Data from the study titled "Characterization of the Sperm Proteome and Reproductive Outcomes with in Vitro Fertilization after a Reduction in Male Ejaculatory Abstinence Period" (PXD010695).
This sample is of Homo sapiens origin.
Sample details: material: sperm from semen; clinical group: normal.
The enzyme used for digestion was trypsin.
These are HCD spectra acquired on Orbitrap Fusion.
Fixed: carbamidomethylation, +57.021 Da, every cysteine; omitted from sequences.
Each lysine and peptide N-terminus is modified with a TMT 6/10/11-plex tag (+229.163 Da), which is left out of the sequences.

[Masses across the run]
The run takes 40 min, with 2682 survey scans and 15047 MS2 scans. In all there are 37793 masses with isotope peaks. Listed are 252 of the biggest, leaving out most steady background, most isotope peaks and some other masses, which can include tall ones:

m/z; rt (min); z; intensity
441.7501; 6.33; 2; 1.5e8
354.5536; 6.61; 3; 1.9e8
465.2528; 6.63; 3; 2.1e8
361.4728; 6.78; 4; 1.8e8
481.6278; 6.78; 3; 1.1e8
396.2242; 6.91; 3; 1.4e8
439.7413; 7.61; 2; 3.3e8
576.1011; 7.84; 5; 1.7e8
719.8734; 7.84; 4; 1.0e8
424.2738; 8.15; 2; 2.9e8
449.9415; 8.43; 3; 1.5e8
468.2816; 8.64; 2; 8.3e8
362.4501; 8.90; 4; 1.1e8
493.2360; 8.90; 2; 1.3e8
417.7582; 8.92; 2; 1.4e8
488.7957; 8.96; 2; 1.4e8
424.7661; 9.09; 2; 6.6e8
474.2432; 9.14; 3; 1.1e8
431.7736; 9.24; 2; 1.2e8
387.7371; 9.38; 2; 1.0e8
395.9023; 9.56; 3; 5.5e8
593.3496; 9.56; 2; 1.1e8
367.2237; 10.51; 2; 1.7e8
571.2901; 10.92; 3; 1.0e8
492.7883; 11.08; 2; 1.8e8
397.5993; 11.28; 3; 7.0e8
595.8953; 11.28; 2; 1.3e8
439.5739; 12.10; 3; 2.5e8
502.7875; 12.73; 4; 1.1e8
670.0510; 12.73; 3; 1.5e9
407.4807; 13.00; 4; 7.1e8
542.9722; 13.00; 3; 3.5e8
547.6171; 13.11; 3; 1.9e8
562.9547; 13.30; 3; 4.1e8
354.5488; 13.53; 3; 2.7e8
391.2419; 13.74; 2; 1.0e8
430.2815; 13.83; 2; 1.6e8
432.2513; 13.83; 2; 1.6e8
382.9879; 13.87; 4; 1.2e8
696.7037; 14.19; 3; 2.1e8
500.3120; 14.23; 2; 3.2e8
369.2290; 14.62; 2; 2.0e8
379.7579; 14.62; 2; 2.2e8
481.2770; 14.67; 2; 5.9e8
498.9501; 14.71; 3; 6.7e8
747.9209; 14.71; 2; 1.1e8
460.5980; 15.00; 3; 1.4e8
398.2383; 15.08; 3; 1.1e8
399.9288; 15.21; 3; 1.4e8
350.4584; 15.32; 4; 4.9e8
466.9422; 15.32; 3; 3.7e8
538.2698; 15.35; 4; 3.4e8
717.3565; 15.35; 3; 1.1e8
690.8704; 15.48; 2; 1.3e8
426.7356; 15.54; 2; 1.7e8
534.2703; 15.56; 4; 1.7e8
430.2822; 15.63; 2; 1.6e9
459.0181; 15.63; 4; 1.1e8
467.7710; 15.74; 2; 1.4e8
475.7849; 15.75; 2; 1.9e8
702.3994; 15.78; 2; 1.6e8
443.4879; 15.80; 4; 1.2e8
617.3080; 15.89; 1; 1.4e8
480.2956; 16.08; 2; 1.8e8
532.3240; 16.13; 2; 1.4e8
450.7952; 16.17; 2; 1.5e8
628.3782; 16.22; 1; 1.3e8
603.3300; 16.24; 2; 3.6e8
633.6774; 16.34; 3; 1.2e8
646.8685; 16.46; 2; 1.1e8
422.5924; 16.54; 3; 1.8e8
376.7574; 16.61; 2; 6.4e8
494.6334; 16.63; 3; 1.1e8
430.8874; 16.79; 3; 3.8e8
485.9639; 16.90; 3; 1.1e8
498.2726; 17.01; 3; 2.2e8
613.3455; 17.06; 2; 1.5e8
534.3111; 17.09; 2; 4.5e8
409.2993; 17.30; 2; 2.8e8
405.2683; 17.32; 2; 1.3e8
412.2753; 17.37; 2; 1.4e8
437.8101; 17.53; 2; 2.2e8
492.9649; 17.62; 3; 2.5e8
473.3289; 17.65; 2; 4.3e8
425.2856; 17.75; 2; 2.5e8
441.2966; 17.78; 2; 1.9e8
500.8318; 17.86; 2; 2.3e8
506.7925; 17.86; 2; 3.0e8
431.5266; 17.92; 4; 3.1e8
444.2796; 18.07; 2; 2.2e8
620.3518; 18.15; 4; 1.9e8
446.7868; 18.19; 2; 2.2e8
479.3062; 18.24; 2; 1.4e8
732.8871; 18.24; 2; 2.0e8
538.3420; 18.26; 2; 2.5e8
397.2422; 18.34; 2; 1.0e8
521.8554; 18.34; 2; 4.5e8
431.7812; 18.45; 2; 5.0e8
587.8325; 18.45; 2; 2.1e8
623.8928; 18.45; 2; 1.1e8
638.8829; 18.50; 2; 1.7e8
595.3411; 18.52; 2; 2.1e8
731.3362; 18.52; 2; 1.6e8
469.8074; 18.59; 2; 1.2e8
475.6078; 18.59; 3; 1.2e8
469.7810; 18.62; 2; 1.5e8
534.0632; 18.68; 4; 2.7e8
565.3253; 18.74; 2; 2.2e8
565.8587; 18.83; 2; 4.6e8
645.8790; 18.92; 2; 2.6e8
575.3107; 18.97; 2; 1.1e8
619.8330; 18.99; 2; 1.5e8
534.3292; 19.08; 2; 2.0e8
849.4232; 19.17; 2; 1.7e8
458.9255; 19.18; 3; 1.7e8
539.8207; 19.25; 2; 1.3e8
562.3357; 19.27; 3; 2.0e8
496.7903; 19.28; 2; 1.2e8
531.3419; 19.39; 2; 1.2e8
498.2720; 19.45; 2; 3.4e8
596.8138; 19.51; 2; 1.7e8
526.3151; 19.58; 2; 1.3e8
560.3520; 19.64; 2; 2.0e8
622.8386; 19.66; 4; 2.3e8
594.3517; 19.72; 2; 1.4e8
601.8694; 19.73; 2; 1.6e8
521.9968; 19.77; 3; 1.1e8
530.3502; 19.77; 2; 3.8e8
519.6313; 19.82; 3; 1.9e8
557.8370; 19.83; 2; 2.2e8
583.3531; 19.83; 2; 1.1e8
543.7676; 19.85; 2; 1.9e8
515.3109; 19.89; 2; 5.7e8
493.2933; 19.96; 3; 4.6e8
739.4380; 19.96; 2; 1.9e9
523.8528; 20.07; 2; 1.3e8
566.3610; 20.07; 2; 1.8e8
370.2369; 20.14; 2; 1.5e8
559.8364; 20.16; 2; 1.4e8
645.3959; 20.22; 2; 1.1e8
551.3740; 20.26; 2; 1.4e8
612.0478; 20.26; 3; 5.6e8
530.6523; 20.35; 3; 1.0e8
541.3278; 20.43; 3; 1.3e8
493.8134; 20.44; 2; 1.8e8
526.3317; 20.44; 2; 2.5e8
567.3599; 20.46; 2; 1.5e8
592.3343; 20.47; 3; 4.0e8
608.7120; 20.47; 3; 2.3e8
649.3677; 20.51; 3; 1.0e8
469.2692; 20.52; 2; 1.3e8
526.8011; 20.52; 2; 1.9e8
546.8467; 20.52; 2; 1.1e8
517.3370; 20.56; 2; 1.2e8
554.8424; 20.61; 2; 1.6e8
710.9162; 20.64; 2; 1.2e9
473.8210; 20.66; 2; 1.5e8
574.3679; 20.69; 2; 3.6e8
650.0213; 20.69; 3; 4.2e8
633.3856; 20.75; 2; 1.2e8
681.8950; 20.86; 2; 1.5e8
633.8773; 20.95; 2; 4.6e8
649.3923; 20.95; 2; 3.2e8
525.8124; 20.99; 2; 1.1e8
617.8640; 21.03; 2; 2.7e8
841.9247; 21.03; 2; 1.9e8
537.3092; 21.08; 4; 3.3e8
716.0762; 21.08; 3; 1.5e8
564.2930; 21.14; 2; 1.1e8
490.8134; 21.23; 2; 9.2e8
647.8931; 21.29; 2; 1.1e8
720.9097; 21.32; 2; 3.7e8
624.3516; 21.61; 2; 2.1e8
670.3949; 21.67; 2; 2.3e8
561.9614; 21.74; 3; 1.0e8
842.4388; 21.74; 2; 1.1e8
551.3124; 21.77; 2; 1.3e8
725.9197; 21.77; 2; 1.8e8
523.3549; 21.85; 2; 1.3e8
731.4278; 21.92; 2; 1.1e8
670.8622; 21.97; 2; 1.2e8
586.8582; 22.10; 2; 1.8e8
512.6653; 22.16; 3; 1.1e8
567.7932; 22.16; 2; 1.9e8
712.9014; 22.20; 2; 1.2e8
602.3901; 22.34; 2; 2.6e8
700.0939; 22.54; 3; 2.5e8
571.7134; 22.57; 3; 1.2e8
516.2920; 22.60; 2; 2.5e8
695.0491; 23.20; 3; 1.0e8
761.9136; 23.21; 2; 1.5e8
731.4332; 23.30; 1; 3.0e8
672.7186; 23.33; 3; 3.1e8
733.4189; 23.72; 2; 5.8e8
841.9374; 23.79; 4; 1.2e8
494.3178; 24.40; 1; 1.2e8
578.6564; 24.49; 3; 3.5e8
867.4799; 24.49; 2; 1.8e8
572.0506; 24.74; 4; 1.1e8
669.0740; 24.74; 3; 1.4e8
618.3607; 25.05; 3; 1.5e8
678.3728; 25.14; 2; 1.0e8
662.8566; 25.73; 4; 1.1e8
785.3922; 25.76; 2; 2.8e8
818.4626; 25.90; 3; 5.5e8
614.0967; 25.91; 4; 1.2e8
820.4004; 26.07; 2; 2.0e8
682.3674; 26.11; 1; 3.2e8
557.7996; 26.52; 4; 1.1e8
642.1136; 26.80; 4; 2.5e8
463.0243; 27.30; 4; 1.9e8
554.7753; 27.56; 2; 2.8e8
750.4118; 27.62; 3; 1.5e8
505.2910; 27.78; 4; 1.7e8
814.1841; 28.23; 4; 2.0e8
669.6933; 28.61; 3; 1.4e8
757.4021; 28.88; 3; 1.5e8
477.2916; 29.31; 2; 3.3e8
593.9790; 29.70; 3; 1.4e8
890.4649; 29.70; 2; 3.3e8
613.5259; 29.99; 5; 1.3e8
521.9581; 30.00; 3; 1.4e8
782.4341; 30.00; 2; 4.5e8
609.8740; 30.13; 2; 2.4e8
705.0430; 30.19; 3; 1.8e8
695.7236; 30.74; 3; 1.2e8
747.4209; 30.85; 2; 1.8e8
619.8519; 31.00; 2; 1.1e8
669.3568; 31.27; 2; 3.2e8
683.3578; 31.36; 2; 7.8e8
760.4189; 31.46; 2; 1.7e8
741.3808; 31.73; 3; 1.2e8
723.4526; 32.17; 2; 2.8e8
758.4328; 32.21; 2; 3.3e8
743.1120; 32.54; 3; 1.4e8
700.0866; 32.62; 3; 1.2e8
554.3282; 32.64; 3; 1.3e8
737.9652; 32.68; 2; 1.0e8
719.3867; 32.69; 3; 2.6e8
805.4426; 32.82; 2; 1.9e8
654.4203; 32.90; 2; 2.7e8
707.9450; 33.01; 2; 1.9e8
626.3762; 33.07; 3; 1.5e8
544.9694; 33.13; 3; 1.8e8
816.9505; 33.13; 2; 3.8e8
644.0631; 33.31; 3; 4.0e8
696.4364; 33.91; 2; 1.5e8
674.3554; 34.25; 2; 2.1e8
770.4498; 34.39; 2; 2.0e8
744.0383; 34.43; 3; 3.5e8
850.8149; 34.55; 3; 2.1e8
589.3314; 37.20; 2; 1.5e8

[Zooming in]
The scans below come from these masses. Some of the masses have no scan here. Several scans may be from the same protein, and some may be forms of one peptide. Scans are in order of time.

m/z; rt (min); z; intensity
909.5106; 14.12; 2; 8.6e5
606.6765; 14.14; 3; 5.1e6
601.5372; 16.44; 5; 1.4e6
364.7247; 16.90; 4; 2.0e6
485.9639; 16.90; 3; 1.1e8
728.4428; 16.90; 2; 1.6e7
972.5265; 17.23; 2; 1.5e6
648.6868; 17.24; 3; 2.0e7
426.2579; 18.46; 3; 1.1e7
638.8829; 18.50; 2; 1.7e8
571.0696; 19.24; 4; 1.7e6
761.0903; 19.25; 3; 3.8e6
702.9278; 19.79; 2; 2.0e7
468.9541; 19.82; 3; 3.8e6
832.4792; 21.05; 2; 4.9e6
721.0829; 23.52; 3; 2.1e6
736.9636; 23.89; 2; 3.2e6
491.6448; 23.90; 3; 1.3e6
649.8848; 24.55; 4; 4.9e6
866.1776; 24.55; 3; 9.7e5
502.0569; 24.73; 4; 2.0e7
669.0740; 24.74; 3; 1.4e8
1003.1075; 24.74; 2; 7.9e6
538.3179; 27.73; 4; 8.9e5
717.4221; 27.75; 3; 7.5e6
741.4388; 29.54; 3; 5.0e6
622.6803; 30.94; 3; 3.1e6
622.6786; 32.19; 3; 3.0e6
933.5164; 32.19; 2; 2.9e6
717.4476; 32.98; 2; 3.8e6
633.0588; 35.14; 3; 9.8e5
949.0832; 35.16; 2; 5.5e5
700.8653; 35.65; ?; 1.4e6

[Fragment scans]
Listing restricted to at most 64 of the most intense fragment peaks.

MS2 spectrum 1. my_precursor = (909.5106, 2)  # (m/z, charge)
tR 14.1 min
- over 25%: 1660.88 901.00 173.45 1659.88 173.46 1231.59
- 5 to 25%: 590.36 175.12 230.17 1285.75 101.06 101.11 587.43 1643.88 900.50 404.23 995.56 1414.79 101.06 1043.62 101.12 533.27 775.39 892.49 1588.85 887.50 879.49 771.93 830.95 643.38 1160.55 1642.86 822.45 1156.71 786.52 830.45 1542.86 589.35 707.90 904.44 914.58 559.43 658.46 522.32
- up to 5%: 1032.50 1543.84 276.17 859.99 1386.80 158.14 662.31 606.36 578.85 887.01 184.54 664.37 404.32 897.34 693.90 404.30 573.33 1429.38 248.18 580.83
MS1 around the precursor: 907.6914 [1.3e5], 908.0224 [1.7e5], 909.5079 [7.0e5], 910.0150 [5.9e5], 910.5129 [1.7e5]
Explained peaks: prec-NH3 2+ (901.00), y10 (1231.59), y1 (175.12), whole tag (230.17), b7 (1285.75), b1 (587.43), b10 (1643.88), prec-H2O 2+ (900.50), y3 (404.23), b8 (1414.79), b5 (1043.62), y4 (533.27), y6 (775.39), b9 2+ (771.93), b7 2+ (643.38), y9 (1160.55), b10 2+ (822.45), b6 (1156.71), b3 (786.52), b9 (1542.86), b8 2+ (707.90), y7 (904.44), b4 (914.58), a1 (559.43), b2 (658.46), b5 2+ (522.32), y8 (1032.50), y2 (276.17), a8 (1386.80), y5 (662.31), b6 2+ (578.85)
Candidates, best first: {"KAQQELEEQTR": "99%"}

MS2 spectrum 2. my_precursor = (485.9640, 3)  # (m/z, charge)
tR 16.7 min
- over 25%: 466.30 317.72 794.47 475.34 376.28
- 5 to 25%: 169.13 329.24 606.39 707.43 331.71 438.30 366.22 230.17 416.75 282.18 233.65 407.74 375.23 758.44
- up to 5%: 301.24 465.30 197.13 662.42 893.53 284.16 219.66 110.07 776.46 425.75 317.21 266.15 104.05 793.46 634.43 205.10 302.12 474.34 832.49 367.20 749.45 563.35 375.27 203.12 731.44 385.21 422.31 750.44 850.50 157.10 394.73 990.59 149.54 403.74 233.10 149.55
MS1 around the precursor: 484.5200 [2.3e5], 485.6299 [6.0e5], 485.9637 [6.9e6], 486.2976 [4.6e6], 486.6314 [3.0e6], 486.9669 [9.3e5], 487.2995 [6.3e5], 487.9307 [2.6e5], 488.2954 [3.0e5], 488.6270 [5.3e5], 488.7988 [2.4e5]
Explained peaks: b2 (466.30), y5 (794.47), y2 (475.34), y1 (376.28), PV-CO internal (169.13), b1 (329.24), y3 (606.39), y4 (707.43), b4 2+ (331.71), a2 (438.30), b5-H2O 2+ (366.22), whole tag (230.17), b6-H2O 2+ (416.75), b3 2+ (282.18), b2 2+ (233.65), b5 2+ (375.23), a1 (301.24), PV internal (197.13), b4 (662.42), y6 (893.53), PVS internal (284.16), immonium H (110.07), y5-H2O (776.46), b6 2+ (425.75), PVS-H2O internal (266.15), immonium M (104.05), a4 (634.43), TM-CO internal (205.10), b6-H2O (832.49), b5 (749.45), b3 (563.35), b5-H2O (731.44), PVST internal (385.21), b6 (850.50), y7 (990.59), TM internal (233.10)
Candidates, best first: {"VHPVSTMVK": "99%"}

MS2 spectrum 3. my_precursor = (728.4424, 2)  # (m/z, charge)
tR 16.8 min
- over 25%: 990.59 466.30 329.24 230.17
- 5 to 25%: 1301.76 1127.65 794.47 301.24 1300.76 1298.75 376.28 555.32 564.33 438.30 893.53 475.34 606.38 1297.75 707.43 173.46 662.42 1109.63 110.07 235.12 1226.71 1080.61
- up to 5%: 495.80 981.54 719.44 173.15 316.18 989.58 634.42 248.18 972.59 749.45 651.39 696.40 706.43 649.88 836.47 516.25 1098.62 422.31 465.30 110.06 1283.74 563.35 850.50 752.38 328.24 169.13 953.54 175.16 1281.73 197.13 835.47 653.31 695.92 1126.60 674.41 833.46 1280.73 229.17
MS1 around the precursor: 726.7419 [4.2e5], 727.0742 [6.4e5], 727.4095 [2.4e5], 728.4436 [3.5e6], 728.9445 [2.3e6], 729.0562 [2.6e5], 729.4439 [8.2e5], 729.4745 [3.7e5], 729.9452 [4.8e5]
The same neutral mass as scan 2, at another charge and at about the same time. Shared peaks include scan 2's b6, y1, y2, y3, y4, y5, y6 and y7.
Explained peaks: y7 (990.59), b2 (466.30), b1 (329.24), whole tag (230.17), y8 (1127.65), y5 (794.47), a1 (301.24), y1 (376.28), y8-H2O 2+ (555.32), y8 2+ (564.33), a2 (438.30), y6 (893.53), y2 (475.34), y3 (606.38), y4 (707.43), b4 (662.42), y8-H2O (1109.63), immonium H (110.07), HP internal (235.12), b8 (1080.61), y7 2+ (495.80), b7 (981.54), prec-H2O 2+ (719.44), a4 (634.42), b5 (749.45), PVSTM internal (516.25), b3 (563.35), b6 (850.50), PV-CO internal (169.13), a7 (953.54), PV internal (197.13)
Candidates, best first: {"VHPVSTMVK": "99%"}

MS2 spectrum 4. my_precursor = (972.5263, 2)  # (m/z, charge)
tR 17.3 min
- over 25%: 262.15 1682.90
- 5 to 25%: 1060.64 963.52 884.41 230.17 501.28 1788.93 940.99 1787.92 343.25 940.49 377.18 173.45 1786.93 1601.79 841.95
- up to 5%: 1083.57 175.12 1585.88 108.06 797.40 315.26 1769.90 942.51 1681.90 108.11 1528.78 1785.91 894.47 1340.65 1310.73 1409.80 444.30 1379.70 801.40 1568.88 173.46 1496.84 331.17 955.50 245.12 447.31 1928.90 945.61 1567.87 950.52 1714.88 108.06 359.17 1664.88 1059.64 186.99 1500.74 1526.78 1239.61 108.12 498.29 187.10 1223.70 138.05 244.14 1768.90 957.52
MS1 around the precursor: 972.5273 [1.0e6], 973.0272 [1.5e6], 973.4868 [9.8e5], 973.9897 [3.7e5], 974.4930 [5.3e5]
Explained peaks: y2 (262.15), b12 (1682.90), b6 (1060.64), prec-H2O 2+ (963.52), y8 (884.41), whole tag (230.17), b1 (343.25), y3 (377.18), y13 (1601.79), b12 2+ (841.95), y1 (175.12), a1 (315.26), b8 (1310.73), b9 (1409.80), b2 (444.30), y13 2+ (801.40), b11 isotope (1568.88), b10 (1496.84), y2-NH3 (245.12), b5 (945.61), b11 (1567.87), y3-H2O (359.17), b12-H2O (1664.88), y12 (1500.74), b7 (1223.70), y2-H2O (244.14)
Candidates, best first: {"ITSGKDYSVSAN[+0.9840]SR": "99%"}

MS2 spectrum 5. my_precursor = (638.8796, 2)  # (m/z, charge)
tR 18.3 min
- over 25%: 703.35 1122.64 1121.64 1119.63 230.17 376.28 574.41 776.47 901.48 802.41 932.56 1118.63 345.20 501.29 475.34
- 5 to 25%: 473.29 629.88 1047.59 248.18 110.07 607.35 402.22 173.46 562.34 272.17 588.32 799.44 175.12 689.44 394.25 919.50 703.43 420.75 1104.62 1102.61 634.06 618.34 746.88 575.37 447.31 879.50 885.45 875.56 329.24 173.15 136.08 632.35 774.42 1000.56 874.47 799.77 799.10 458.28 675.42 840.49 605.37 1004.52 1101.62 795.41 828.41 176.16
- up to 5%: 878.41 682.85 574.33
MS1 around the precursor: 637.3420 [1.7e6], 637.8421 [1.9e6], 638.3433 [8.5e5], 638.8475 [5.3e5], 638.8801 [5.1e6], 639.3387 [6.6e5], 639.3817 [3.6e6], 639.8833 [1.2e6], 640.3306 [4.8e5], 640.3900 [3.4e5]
Explained peaks: b5 (703.35), whole tag (230.17), y1 (376.28), y3 (574.41), y5 (776.47), b7 (901.48), b6 (802.41), y7 (932.56), b1 (345.20), b3 (501.29), y2 (475.34), a3 (473.29), prec-H2O 2+ (629.88), b2 (402.22), b4 (588.32), y4 (689.44), a6 (774.42)
Candidates, best first: {"N[+0.9840]GVSDVVK": "99%"}

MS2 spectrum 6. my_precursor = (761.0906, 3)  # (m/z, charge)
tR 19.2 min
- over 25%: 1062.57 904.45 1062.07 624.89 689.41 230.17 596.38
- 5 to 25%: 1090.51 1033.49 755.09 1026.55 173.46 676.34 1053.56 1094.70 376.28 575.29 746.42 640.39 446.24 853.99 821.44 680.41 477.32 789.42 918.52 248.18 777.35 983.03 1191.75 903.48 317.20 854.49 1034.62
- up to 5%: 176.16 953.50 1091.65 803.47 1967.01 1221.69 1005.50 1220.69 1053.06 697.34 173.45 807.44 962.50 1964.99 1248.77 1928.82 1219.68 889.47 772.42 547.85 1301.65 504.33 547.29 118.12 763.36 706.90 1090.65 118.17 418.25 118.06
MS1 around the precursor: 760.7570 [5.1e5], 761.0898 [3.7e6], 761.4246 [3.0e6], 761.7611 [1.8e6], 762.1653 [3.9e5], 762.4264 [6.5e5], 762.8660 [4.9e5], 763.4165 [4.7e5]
Explained peaks: b6 (904.45), y7 2+ (624.89), y8 2+ (689.41), whole tag (230.17), y6 2+ (596.38), b8 (1090.51), b7 (1033.49), prec-H2O 3+ (755.09), b4 (676.34), y5 (1094.70), y1 (376.28), b3 (575.29), y3 (640.39), b2 (446.24), y11 2+ (853.99), b11 2+ (821.44), y8-H2O 2+ (680.41), y2 (477.32), b5 (789.42), y12 2+ (918.52), y13 2+ (983.03), y6 (1191.75), b1 (317.20), b13 2+ (953.50), y10 2+ (803.47), a7 (1005.50), y7 (1248.77), y5 2+ (547.85), a3 (547.29), a2 (418.25)
Candidates, best first: {"SEETLDEGPPKYTK": "99%"}

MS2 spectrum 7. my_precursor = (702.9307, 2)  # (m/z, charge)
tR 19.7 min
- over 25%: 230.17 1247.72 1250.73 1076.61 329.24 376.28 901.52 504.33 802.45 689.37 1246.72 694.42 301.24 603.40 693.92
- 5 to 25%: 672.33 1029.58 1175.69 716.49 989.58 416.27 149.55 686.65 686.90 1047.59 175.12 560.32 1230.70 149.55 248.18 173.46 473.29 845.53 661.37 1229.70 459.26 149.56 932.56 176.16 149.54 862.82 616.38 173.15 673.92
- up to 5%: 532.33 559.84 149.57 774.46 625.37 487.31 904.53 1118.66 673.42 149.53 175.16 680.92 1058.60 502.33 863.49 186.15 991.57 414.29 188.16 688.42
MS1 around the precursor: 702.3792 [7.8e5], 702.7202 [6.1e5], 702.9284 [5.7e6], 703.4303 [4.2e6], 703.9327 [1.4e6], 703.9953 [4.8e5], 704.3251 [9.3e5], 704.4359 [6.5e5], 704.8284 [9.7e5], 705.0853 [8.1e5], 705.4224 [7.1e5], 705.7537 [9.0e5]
Explained peaks: whole tag (230.17), y8 (1076.61), b1 (329.24), y1 (376.28), b7 (901.52), y2 (504.33), b6 (802.45), b5 (689.37), prec-H2O 2+ isotope (694.42), a1 (301.24), y3 (603.40), prec-H2O 2+ (693.92), b8 (1029.58), y4 (716.49), y7 (989.58), b2 (416.27), b4 (560.32), b3 (473.29), y5 (845.53), a5 (661.37), y6 (932.56), a4 (532.33), a6 (774.46), y2-NH3 (487.31), y8-H2O (1058.60)
Candidates, best first: {"VSGSELVQK": "99%"}

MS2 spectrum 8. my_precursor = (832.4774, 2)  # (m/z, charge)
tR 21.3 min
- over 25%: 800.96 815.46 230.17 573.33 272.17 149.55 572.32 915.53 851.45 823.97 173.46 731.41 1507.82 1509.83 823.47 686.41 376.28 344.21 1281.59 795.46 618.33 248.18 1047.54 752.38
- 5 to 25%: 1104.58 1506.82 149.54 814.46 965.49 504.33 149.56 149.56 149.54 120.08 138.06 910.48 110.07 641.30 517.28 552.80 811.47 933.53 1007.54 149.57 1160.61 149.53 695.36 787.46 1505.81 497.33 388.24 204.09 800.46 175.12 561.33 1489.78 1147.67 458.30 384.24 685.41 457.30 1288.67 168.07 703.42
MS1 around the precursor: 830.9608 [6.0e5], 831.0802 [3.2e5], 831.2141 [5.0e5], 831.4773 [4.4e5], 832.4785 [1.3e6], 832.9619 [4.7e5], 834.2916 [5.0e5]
Explained peaks: no ion series assigned
Candidates, best first: none found

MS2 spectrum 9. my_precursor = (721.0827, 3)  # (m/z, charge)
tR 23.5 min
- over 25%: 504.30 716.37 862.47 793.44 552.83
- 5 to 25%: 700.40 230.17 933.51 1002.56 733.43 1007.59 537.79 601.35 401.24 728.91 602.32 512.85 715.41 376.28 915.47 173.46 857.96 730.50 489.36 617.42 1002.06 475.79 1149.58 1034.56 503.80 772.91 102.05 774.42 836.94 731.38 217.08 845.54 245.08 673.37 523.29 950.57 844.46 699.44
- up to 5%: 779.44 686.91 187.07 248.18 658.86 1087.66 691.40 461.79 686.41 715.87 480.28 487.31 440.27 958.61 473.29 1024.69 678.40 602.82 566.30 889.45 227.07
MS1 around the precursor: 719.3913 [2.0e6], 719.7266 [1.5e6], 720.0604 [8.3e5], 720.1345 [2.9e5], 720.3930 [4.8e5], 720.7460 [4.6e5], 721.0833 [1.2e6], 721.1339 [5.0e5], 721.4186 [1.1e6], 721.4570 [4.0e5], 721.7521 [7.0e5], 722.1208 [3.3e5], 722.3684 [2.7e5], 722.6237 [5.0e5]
Explained peaks: b8 2+ (716.37), whole tag (230.17), b5 2+ (537.79), KEN internal (601.35), b6 2+ (602.32), prec-NH3 3+ (715.41), y1 (376.28), y4 (730.50), y2 (489.36), y3 (617.42), b9 2+ (772.91), immonium E (102.05), b10 2+ (836.94), y5 (845.54), b7 2+ (658.86), y7 (1087.66), y6 (958.61)
Candidates, best first: {"EKENDELDIQLK": "99%"}

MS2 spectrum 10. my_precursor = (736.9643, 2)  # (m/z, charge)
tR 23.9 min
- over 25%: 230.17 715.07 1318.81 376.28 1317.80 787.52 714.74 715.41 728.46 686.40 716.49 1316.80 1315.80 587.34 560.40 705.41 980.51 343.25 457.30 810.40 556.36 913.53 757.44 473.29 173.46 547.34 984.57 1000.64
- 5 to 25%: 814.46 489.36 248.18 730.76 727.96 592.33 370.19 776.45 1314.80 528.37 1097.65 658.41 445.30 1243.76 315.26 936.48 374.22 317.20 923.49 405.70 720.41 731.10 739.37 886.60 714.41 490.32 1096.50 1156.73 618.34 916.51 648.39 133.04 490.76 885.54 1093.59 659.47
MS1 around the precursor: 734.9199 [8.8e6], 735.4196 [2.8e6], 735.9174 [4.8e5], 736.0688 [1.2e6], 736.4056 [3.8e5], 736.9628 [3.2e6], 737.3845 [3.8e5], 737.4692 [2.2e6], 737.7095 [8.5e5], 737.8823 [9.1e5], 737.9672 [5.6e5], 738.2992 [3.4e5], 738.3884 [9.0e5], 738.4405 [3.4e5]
Explained peaks: whole tag (230.17), y1 (376.28), y6 (787.52), prec-NH3 2+ (728.46), b5 (686.40), y5 (716.49), b4 (587.34), y3 (560.40), b8 (913.53), b6 (757.44), b3 (473.29), b9 (984.57), y8 (1000.64), b7 (814.46), y2 (489.36), prec-H2O 2+ (727.96), b10 (1097.65), a5 (658.41), a3 (445.30), b2 (374.22), b1 (317.20), y7 (886.60), y10 (1156.73), a8 (885.54), y4 (659.47)
Candidates, best first: {"SGVNVAGVALK": "99%"}

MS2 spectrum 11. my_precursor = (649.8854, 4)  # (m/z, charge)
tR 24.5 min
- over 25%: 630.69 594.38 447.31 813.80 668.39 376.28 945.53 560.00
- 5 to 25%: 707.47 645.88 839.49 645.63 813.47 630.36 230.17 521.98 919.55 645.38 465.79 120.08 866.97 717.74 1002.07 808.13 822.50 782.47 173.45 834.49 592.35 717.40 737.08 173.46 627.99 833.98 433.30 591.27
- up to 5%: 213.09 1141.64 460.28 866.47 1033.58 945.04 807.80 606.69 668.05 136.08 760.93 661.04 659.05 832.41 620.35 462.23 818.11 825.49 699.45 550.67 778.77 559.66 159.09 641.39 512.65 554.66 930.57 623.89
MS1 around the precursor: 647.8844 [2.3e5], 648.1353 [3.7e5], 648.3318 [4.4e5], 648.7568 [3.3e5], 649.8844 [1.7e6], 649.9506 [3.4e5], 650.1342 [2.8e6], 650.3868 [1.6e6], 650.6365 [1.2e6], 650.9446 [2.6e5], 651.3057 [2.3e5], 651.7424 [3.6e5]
Explained peaks: b10 3+ (630.69), y3 (594.38), y2 (447.31), b11 3+ (668.39), y1 (376.28), b10 2+ (945.53), b8 3+ (560.00), y4 (707.47), prec-NH3 4+ isotope (645.88), b8 2+ (839.49), prec-NH3 4+ (645.63), whole tag (230.17), b7 3+ (521.98), y6 (919.55), prec-H2O 4+ (645.38), b4 2+ (465.79), immonium F (120.08), b12 3+ isotope (717.74), b11 2+ (1002.07), y5 (822.50), b7 2+ (782.47), y10 2+ isotope (834.49), b9 3+ (592.35), b12 3+ (717.40), y10 2+ (833.98), PD internal (213.09), y6 2+ (460.28), y7 (1033.58), b4 (930.57)
Candidates, best first: {"VKEDKFENPDLFAK": "99%"}

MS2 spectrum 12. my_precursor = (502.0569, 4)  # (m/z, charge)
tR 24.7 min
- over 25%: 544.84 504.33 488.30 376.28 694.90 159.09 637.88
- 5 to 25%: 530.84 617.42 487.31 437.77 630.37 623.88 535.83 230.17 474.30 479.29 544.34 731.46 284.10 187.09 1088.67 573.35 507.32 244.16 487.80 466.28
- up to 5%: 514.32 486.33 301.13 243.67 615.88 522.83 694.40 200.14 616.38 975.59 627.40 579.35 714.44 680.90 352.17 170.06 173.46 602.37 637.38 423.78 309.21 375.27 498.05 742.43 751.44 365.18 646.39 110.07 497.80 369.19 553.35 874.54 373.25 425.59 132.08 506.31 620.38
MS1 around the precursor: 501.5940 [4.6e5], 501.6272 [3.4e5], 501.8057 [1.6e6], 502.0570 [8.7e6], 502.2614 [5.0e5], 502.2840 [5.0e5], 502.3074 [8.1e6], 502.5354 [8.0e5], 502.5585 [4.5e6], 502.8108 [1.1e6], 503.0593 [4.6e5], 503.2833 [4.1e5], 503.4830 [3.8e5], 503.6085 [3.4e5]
Explained peaks: b6 2+ (544.84), y2 (504.33), b5 2+ (488.30), y1 (376.28), b8 2+ (694.90), immonium W (159.09), b7 2+ (637.88), y3 (617.42), y2-NH3 (487.31), b4 2+ (437.77), b6-H2O 2+ (535.83), whole tag (230.17), b5-H2O 2+ (479.29), y4 (731.46), b6 (1088.67), y2-NH3 2+ (244.16), y2-H2O (486.33), WN internal (301.13), b5 (975.59), y4-NH3 (714.44), y3 2+ (309.21), prec-NH3 4+ isotope (498.05), b9-H2O 2+ (742.43), b9 2+ (751.44), prec-NH3 4+ (497.80), b4 (874.54), b3 2+ (373.25)
Candidates, best first: {"KSAETLWNIQK": "99%"}

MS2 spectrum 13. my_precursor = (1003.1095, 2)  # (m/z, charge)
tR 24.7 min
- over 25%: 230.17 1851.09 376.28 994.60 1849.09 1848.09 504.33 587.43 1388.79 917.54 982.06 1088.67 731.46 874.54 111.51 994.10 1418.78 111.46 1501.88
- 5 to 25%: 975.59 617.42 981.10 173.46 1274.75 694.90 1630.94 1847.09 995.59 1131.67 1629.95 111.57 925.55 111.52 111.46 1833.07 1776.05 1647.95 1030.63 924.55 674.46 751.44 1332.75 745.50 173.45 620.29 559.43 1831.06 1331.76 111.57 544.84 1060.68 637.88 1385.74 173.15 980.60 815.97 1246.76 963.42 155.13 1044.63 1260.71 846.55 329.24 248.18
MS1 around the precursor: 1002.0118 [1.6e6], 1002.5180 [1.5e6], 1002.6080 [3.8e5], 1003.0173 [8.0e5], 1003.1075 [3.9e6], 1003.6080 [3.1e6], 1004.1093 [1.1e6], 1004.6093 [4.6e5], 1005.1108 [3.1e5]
The same neutral mass as scan 12, at another charge and at about the same time. The peaks in common include that scan's b6 2+, b7 2+, b8 2+, b9 2+, y1, y2, y3 and y4.
Explained peaks: whole tag (230.17), y1 (376.28), prec-NH3 2+ (994.60), y2 (504.33), b1 (587.43), b8 (1388.79), y5 (917.54), b6 (1088.67), y4 (731.46), b4 (874.54), prec-H2O 2+ (994.10), y10 (1418.78), b9 (1501.88), b5 (975.59), y3 (617.42), b7 (1274.75), b8 2+ (694.90), b10 isotope (1630.94), y7 (1131.67), b10 (1629.95), y6 (1030.63), b2 (674.46), b9 2+ (751.44), y9 isotope (1332.75), b3 (745.50), a1 (559.43), y9 (1331.76), b6 2+ (544.84), a6 (1060.68), b7 2+ (637.88), a7 (1246.76), y8 (1260.71), a4 (846.55)
Candidates, best first: {"KSAETLWNIQK": "99%"}

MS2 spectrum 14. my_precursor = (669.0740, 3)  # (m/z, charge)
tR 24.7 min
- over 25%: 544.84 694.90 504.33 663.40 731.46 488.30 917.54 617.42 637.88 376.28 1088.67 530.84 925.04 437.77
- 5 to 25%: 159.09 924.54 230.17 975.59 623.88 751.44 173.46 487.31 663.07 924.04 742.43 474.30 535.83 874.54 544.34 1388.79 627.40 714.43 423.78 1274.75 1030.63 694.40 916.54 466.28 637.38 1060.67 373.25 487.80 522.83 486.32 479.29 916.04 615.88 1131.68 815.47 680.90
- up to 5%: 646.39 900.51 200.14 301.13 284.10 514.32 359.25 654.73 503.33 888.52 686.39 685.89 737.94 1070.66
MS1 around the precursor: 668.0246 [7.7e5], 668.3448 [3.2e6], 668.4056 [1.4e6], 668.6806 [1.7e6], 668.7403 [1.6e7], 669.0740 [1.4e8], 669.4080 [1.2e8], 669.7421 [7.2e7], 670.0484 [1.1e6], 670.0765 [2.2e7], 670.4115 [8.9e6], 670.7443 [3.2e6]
Same neutral mass as scan 12, in a different charge state and at about the same time. The peaks in common include scan 12's b6 2+, b7 2+, b8 2+, b9 2+, y1, y2, y3 and y4.
Explained peaks: b6 2+ (544.84), b8 2+ (694.90), y2 (504.33), prec-NH3 3+ (663.40), y4 (731.46), b5 2+ (488.30), y5 (917.54), y3 (617.42), b7 2+ (637.88), y1 (376.28), b6 (1088.67), b4 2+ (437.77), immonium W (159.09), whole tag (230.17), b5 (975.59), b9 2+ (751.44), y2-NH3 (487.31), prec-H2O 3+ (663.07), b6-H2O 2+ (535.83), b4 (874.54), b8 (1388.79), y4-NH3 (714.43), b7 (1274.75), y6 (1030.63), a6 (1060.67), b3 2+ (373.25), y2-H2O (486.32), b5-H2O 2+ (479.29), y7 (1131.68), b10 2+ (815.47), y5-NH3 (900.51), WN internal (301.13), b8-NH3 2+ (686.39), b8-H2O 2+ (685.89), b6-H2O (1070.66)
Candidates, best first: {"KSAETLWNIQK": "99%"}

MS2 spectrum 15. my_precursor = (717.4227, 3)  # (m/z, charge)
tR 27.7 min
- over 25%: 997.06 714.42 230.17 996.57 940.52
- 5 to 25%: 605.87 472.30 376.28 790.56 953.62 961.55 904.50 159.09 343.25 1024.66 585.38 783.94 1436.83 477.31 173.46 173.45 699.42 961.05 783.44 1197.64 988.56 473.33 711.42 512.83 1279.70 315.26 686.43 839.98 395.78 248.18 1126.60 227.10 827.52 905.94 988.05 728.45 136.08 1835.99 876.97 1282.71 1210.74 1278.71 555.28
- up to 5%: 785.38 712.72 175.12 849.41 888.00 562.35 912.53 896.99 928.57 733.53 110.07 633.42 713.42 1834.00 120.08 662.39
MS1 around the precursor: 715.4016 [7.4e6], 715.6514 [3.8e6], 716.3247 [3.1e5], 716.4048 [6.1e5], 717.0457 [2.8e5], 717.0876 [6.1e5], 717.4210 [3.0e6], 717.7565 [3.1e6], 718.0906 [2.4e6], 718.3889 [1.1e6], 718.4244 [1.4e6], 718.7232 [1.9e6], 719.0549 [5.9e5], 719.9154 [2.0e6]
Explained peaks: b4 (714.42), whole tag (230.17), b6 (940.52), y6 2+ (605.87), b2 (472.30), y1 (376.28), y3 (790.56), y4 (953.62), y11 2+ (904.50), immonium W (159.09), b1 (343.25), y5 (1024.66), b3 (585.38), y9 2+ isotope (783.94), y8 (1436.83), y4 2+ (477.31), y9 2+ (783.44), b8 (1197.64), prec-H2O 3+ (711.42), y5 2+ (512.83), a1 (315.26), a4 (686.43), y10 2+ (839.98), y3 2+ (395.78), b7 (1126.60), EP internal (227.10), immonium Y (136.08), y6 (1210.74), b11 2+ (888.00), a6 (912.53), y2 (733.53)
Candidates, best first: {"LEIEPEWAYGKK": "99%"}

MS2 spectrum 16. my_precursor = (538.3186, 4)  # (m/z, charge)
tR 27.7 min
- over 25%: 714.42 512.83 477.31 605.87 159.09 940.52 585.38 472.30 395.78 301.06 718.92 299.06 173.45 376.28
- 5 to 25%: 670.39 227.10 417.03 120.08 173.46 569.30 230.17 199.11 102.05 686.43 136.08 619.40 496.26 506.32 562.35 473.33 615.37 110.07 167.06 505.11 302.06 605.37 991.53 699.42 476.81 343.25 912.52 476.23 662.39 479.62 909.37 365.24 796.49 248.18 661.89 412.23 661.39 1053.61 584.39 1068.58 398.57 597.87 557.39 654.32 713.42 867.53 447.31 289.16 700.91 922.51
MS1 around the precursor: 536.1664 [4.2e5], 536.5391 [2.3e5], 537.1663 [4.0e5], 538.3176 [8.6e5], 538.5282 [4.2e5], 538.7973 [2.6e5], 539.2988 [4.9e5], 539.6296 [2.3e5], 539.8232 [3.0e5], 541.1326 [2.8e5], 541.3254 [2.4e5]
The same neutral mass as scan 15, at another charge and at about the same time. The peaks in common include that scan's b3, b4, b6, y1, y3 2+, y4 2+, y5 2+ and y6 2+.
Explained peaks: b4 (714.42), y5 2+ (512.83), y4 2+ (477.31), y6 2+ (605.87), immonium W (159.09), b6 (940.52), b3 (585.38), b2 (472.30), y3 2+ (395.78), y8 2+ (718.92), y1 (376.28), y7 2+ (670.39), EP internal (227.10), whole tag (230.17), EP-CO internal (199.11), immonium E (102.05), a4 (686.43), immonium Y (136.08), b1 (343.25), a6 (912.52), y7-H2O 2+ 2nd isotope (662.39), y8 3+ (479.62), y7-H2O 2+ isotope (661.89), y7-H2O 2+ (661.39), a3 (557.39), b6-H2O (922.51)
Candidates, best first: {"LEIEPEWAYGKK": "99%"}

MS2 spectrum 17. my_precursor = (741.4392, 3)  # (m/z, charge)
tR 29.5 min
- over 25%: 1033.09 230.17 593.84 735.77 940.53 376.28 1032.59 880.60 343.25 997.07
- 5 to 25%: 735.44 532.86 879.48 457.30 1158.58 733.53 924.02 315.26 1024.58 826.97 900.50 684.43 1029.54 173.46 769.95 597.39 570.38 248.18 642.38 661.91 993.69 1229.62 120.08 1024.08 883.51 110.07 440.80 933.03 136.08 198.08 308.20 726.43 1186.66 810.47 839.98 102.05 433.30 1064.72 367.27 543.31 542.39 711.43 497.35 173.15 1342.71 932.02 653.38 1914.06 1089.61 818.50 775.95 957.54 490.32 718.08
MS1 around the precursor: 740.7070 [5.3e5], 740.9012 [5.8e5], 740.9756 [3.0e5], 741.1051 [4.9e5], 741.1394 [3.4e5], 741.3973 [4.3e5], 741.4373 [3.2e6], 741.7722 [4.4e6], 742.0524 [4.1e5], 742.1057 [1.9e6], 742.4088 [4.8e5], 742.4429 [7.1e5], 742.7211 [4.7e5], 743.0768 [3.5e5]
Explained peaks: whole tag (230.17), prec-NH3 3+ (735.77), y12 2+ (940.53), y1 (376.28), y3 (880.60), b1 (343.25), prec-H2O 3+ (735.44), y5 2+ (532.86), b2 (457.30), b8 (1158.58), y2 (733.53), b12 2+ (924.02), a1 (315.26), y10 2+ (826.97), b6 (900.50), b4 (684.43), b7 (1029.54), y9 2+ (769.95), y6 2+ (597.39), b3 (570.38), y7 2+ (661.91), y4 (993.69), b9 (1229.62), immonium F (120.08), y11 2+ (883.51), y3 2+ (440.80), y8 2+ (726.43), immonium E (102.05), y5 (1064.72), y2 2+ (367.27), a3 (542.39), y4 2+ (497.35), b10 (1342.71), y12-NH3 2+ (932.02)
Candidates, best first: {"INLNSEEEALFKK": "99%"}

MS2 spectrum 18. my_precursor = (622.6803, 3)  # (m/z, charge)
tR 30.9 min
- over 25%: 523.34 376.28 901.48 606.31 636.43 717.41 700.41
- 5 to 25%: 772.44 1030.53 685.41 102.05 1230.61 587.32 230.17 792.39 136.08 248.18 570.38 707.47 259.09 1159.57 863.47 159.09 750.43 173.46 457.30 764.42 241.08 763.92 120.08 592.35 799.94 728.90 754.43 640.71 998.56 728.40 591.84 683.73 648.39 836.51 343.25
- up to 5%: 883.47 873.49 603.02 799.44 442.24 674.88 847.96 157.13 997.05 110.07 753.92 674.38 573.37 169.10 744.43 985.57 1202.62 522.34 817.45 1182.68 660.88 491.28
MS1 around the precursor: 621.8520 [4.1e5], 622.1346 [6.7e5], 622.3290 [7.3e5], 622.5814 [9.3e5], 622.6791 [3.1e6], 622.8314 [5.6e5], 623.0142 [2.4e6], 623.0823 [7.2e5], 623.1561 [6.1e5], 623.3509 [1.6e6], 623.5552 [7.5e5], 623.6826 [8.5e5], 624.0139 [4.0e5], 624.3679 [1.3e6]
Against scan 17, this peptide measures about 356.28 Da lighter. The peaks in common include scan 17's b1, b2, b3 and y1.
Explained peaks: y2 (523.34), y1 (376.28), b6 (901.48), y3 (636.43), b5 (772.44), b7 (1030.53), b4 (685.41), immonium E (102.05), b9 (1230.61), whole tag (230.17), b3 (570.38), y4 (707.47), EE internal (259.09), b8 (1159.57), b2 (457.30), EE-H2O internal (241.08), immonium F (120.08), b5-H2O (754.43), y5 (836.51), b1 (343.25), b6-H2O (883.47), a6 (873.49)
Candidates, best first: {"INLN[+0.9840]SEEEALFK": "99%"}

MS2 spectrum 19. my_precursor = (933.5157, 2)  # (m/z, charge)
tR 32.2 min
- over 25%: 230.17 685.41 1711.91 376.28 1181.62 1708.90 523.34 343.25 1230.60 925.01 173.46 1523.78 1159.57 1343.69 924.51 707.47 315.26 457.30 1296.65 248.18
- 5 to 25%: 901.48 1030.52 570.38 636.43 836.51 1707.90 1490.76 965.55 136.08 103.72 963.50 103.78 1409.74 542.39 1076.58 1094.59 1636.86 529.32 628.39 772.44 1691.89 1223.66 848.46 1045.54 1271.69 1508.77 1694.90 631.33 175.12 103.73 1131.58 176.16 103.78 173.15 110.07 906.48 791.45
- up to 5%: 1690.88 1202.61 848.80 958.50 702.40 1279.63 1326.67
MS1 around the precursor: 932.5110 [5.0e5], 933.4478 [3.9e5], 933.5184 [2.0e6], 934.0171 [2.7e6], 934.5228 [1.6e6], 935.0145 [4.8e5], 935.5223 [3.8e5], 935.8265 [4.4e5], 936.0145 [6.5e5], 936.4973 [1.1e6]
The same neutral mass as scan 18, in a different charge state. The peaks in common include that scan's b7, b8, b9, y1, y2, y3, y4 and y5.
Explained peaks: whole tag (230.17), b4 (685.41), y1 (376.28), y8 (1181.62), y2 (523.34), b1 (343.25), b9 (1230.60), prec-NH3 2+ (925.01), y11 (1523.78), b8 (1159.57), b10 (1343.69), prec-H2O 2+ (924.51), y4 (707.47), a1 (315.26), b2 (457.30), y9 (1296.65), b6 (901.48), b7 (1030.52), b3 (570.38), y3 (636.43), y5 (836.51), b11 (1490.76), y6 (965.55), y10 (1409.74), a3 (542.39), y7-H2O (1076.58), y7 (1094.59), b5 (772.44), a9 (1202.61), y9-NH3 (1279.63), b10-NH3 (1326.67)
Candidates, best first: {"INLN[+0.9840]SEEEALFK": "99%"}

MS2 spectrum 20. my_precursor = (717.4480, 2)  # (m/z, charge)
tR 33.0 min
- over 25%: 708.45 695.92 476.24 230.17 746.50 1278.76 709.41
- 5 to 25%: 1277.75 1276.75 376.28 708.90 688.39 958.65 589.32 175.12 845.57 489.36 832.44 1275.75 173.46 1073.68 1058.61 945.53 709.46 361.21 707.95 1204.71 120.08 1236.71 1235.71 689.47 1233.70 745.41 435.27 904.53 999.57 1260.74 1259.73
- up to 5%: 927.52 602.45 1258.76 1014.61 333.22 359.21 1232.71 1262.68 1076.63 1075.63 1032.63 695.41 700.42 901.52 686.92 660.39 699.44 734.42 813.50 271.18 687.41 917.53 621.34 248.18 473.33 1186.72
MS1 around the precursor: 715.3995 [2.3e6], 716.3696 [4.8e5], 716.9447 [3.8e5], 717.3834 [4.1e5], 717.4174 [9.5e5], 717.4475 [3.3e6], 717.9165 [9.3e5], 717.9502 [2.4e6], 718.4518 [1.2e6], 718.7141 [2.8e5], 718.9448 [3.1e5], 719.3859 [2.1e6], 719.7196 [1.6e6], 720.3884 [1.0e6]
Explained peaks: b2 (476.24), whole tag (230.17), y5 (746.50), y1 (376.28), b4 (688.39), y7 (958.65), b3 (589.32), y6 (845.57), y2 (489.36), b6 (832.44), y8 (1073.68), b8 (1058.61), b7 (945.53), b1 (361.21), y4 (689.47), b5 (745.41), b7-H2O (927.52), y3 (602.45), a1 (333.22), a4 (660.39), a7 (917.53)
Candidates, best first: {"MDLVGSILK": "99%"}

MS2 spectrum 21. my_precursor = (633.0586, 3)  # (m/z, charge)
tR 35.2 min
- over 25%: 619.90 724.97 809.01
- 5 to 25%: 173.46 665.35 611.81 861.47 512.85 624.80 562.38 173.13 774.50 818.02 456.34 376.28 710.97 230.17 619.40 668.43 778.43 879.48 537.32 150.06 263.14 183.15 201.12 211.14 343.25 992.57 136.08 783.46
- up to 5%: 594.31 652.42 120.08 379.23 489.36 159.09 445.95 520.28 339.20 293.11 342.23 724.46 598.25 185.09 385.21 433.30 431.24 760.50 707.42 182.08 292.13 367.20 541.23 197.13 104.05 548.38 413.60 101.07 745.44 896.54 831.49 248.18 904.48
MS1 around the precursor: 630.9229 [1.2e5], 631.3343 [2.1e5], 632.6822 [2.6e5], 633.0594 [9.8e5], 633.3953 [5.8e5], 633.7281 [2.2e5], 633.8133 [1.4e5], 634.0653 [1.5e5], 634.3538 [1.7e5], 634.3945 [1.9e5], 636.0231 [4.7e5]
Explained peaks: b7 2+ (619.90), b9 2+ (724.97), b11-H2O 2+ (809.01), b5 2+ (512.85), b6 2+ (562.38), SL-CO internal (173.13), b10 2+ (774.50), b11 2+ (818.02), b2 (456.34), whole tag (230.17), b8 2+ (668.43), y1 (150.06), y2 (263.14), LP-CO internal (183.15), SL internal (201.12), LP internal (211.14), b1 (343.25), PNKVD internal (783.46), y4-H2O (431.24), immonium M (104.05)
Candidates, best first: {"ILPNKVDPLVSLM": "99%"}

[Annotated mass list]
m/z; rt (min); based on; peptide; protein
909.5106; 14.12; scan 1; KAQQELEEQTR; MSN
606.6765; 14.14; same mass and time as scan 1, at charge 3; KAQQELEEQTR; MSN
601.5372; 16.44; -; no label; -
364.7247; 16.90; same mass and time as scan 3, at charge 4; VHPVSTMVK; LDHC
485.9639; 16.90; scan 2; VHPVSTMVK; LDHC
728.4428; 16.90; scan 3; VHPVSTMVK; LDHC
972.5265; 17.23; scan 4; ITSGKDYSVSAN[+0.9840]SR; LDHC
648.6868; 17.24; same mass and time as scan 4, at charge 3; ITSGKDYSVSAN[+0.9840]SR; LDHC
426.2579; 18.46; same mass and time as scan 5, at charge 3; N[+0.9840]GVSDVVK; LDHC
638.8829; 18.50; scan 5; N[+0.9840]GVSDVVK; LDHC
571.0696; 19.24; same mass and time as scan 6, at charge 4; SEETLDEGPPKYTK; FKBP3
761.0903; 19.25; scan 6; SEETLDEGPPKYTK; FKBP3
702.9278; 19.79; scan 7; VSGSELVQK; PSMC5
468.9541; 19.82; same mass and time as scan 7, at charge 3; VSGSELVQK; PSMC5
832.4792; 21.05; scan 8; no label; -
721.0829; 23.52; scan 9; EKENDELDIQLK; DIAPH2
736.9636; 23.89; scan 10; SGVNVAGVALK; LDHC
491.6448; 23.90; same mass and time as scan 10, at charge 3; SGVNVAGVALK; LDHC
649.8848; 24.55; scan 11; VKEDKFENPDLFAK; DIAPH2
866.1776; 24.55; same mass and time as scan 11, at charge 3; VKEDKFENPDLFAK; DIAPH2
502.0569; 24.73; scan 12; KSAETLWNIQK; LDHC
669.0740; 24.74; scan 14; KSAETLWNIQK; LDHC
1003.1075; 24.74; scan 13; KSAETLWNIQK; LDHC
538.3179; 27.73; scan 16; LEIEPEWAYGKK; FKBP3
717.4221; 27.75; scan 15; LEIEPEWAYGKK; FKBP3
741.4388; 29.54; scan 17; INLNSEEEALFKK; LDHC
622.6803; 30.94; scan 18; INLN[+0.9840]SEEEALFK; LDHC
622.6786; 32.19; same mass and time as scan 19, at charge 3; INLN[+0.9840]SEEEALFK; LDHC
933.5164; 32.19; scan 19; INLN[+0.9840]SEEEALFK; LDHC
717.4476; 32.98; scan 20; MDLVGSILK; LDHC
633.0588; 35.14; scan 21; ILPNKVDPLVSLM; PSMC5
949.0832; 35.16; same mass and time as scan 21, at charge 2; ILPNKVDPLVSLM; PSMC5
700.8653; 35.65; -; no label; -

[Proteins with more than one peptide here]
- Scans 2, 3, 4, 5, 10, 12, 13, 14, 17, 18, 19 and 20: 8 peptides of L-lactate dehydrogenase C chain (LDHC, P07864). These scans cover residues 77-90, 202-212, 257-265, 270-278 and 298-328 of its 332 residues.
- Scans 6, 15 and 16: 2 peptides of Peptidyl-prolyl cis-trans isomerase FKBP3 (FKBP3, Q00688). These scans cover residues 100-113 and 190-201 of its 224 residues.
- Scans 7 and 21: 2 peptides of 26S proteasome regulatory subunit 8 (PSMC5, P62195). These scans cover residues 126-138 and 214-222 of its 406 residues.
- Scans 9 and 11: 2 peptides of Protein diaphanous homolog 2 (DIAPH2, O60879). These scans cover residues 367-378 and 660-673 of its 1101 residues.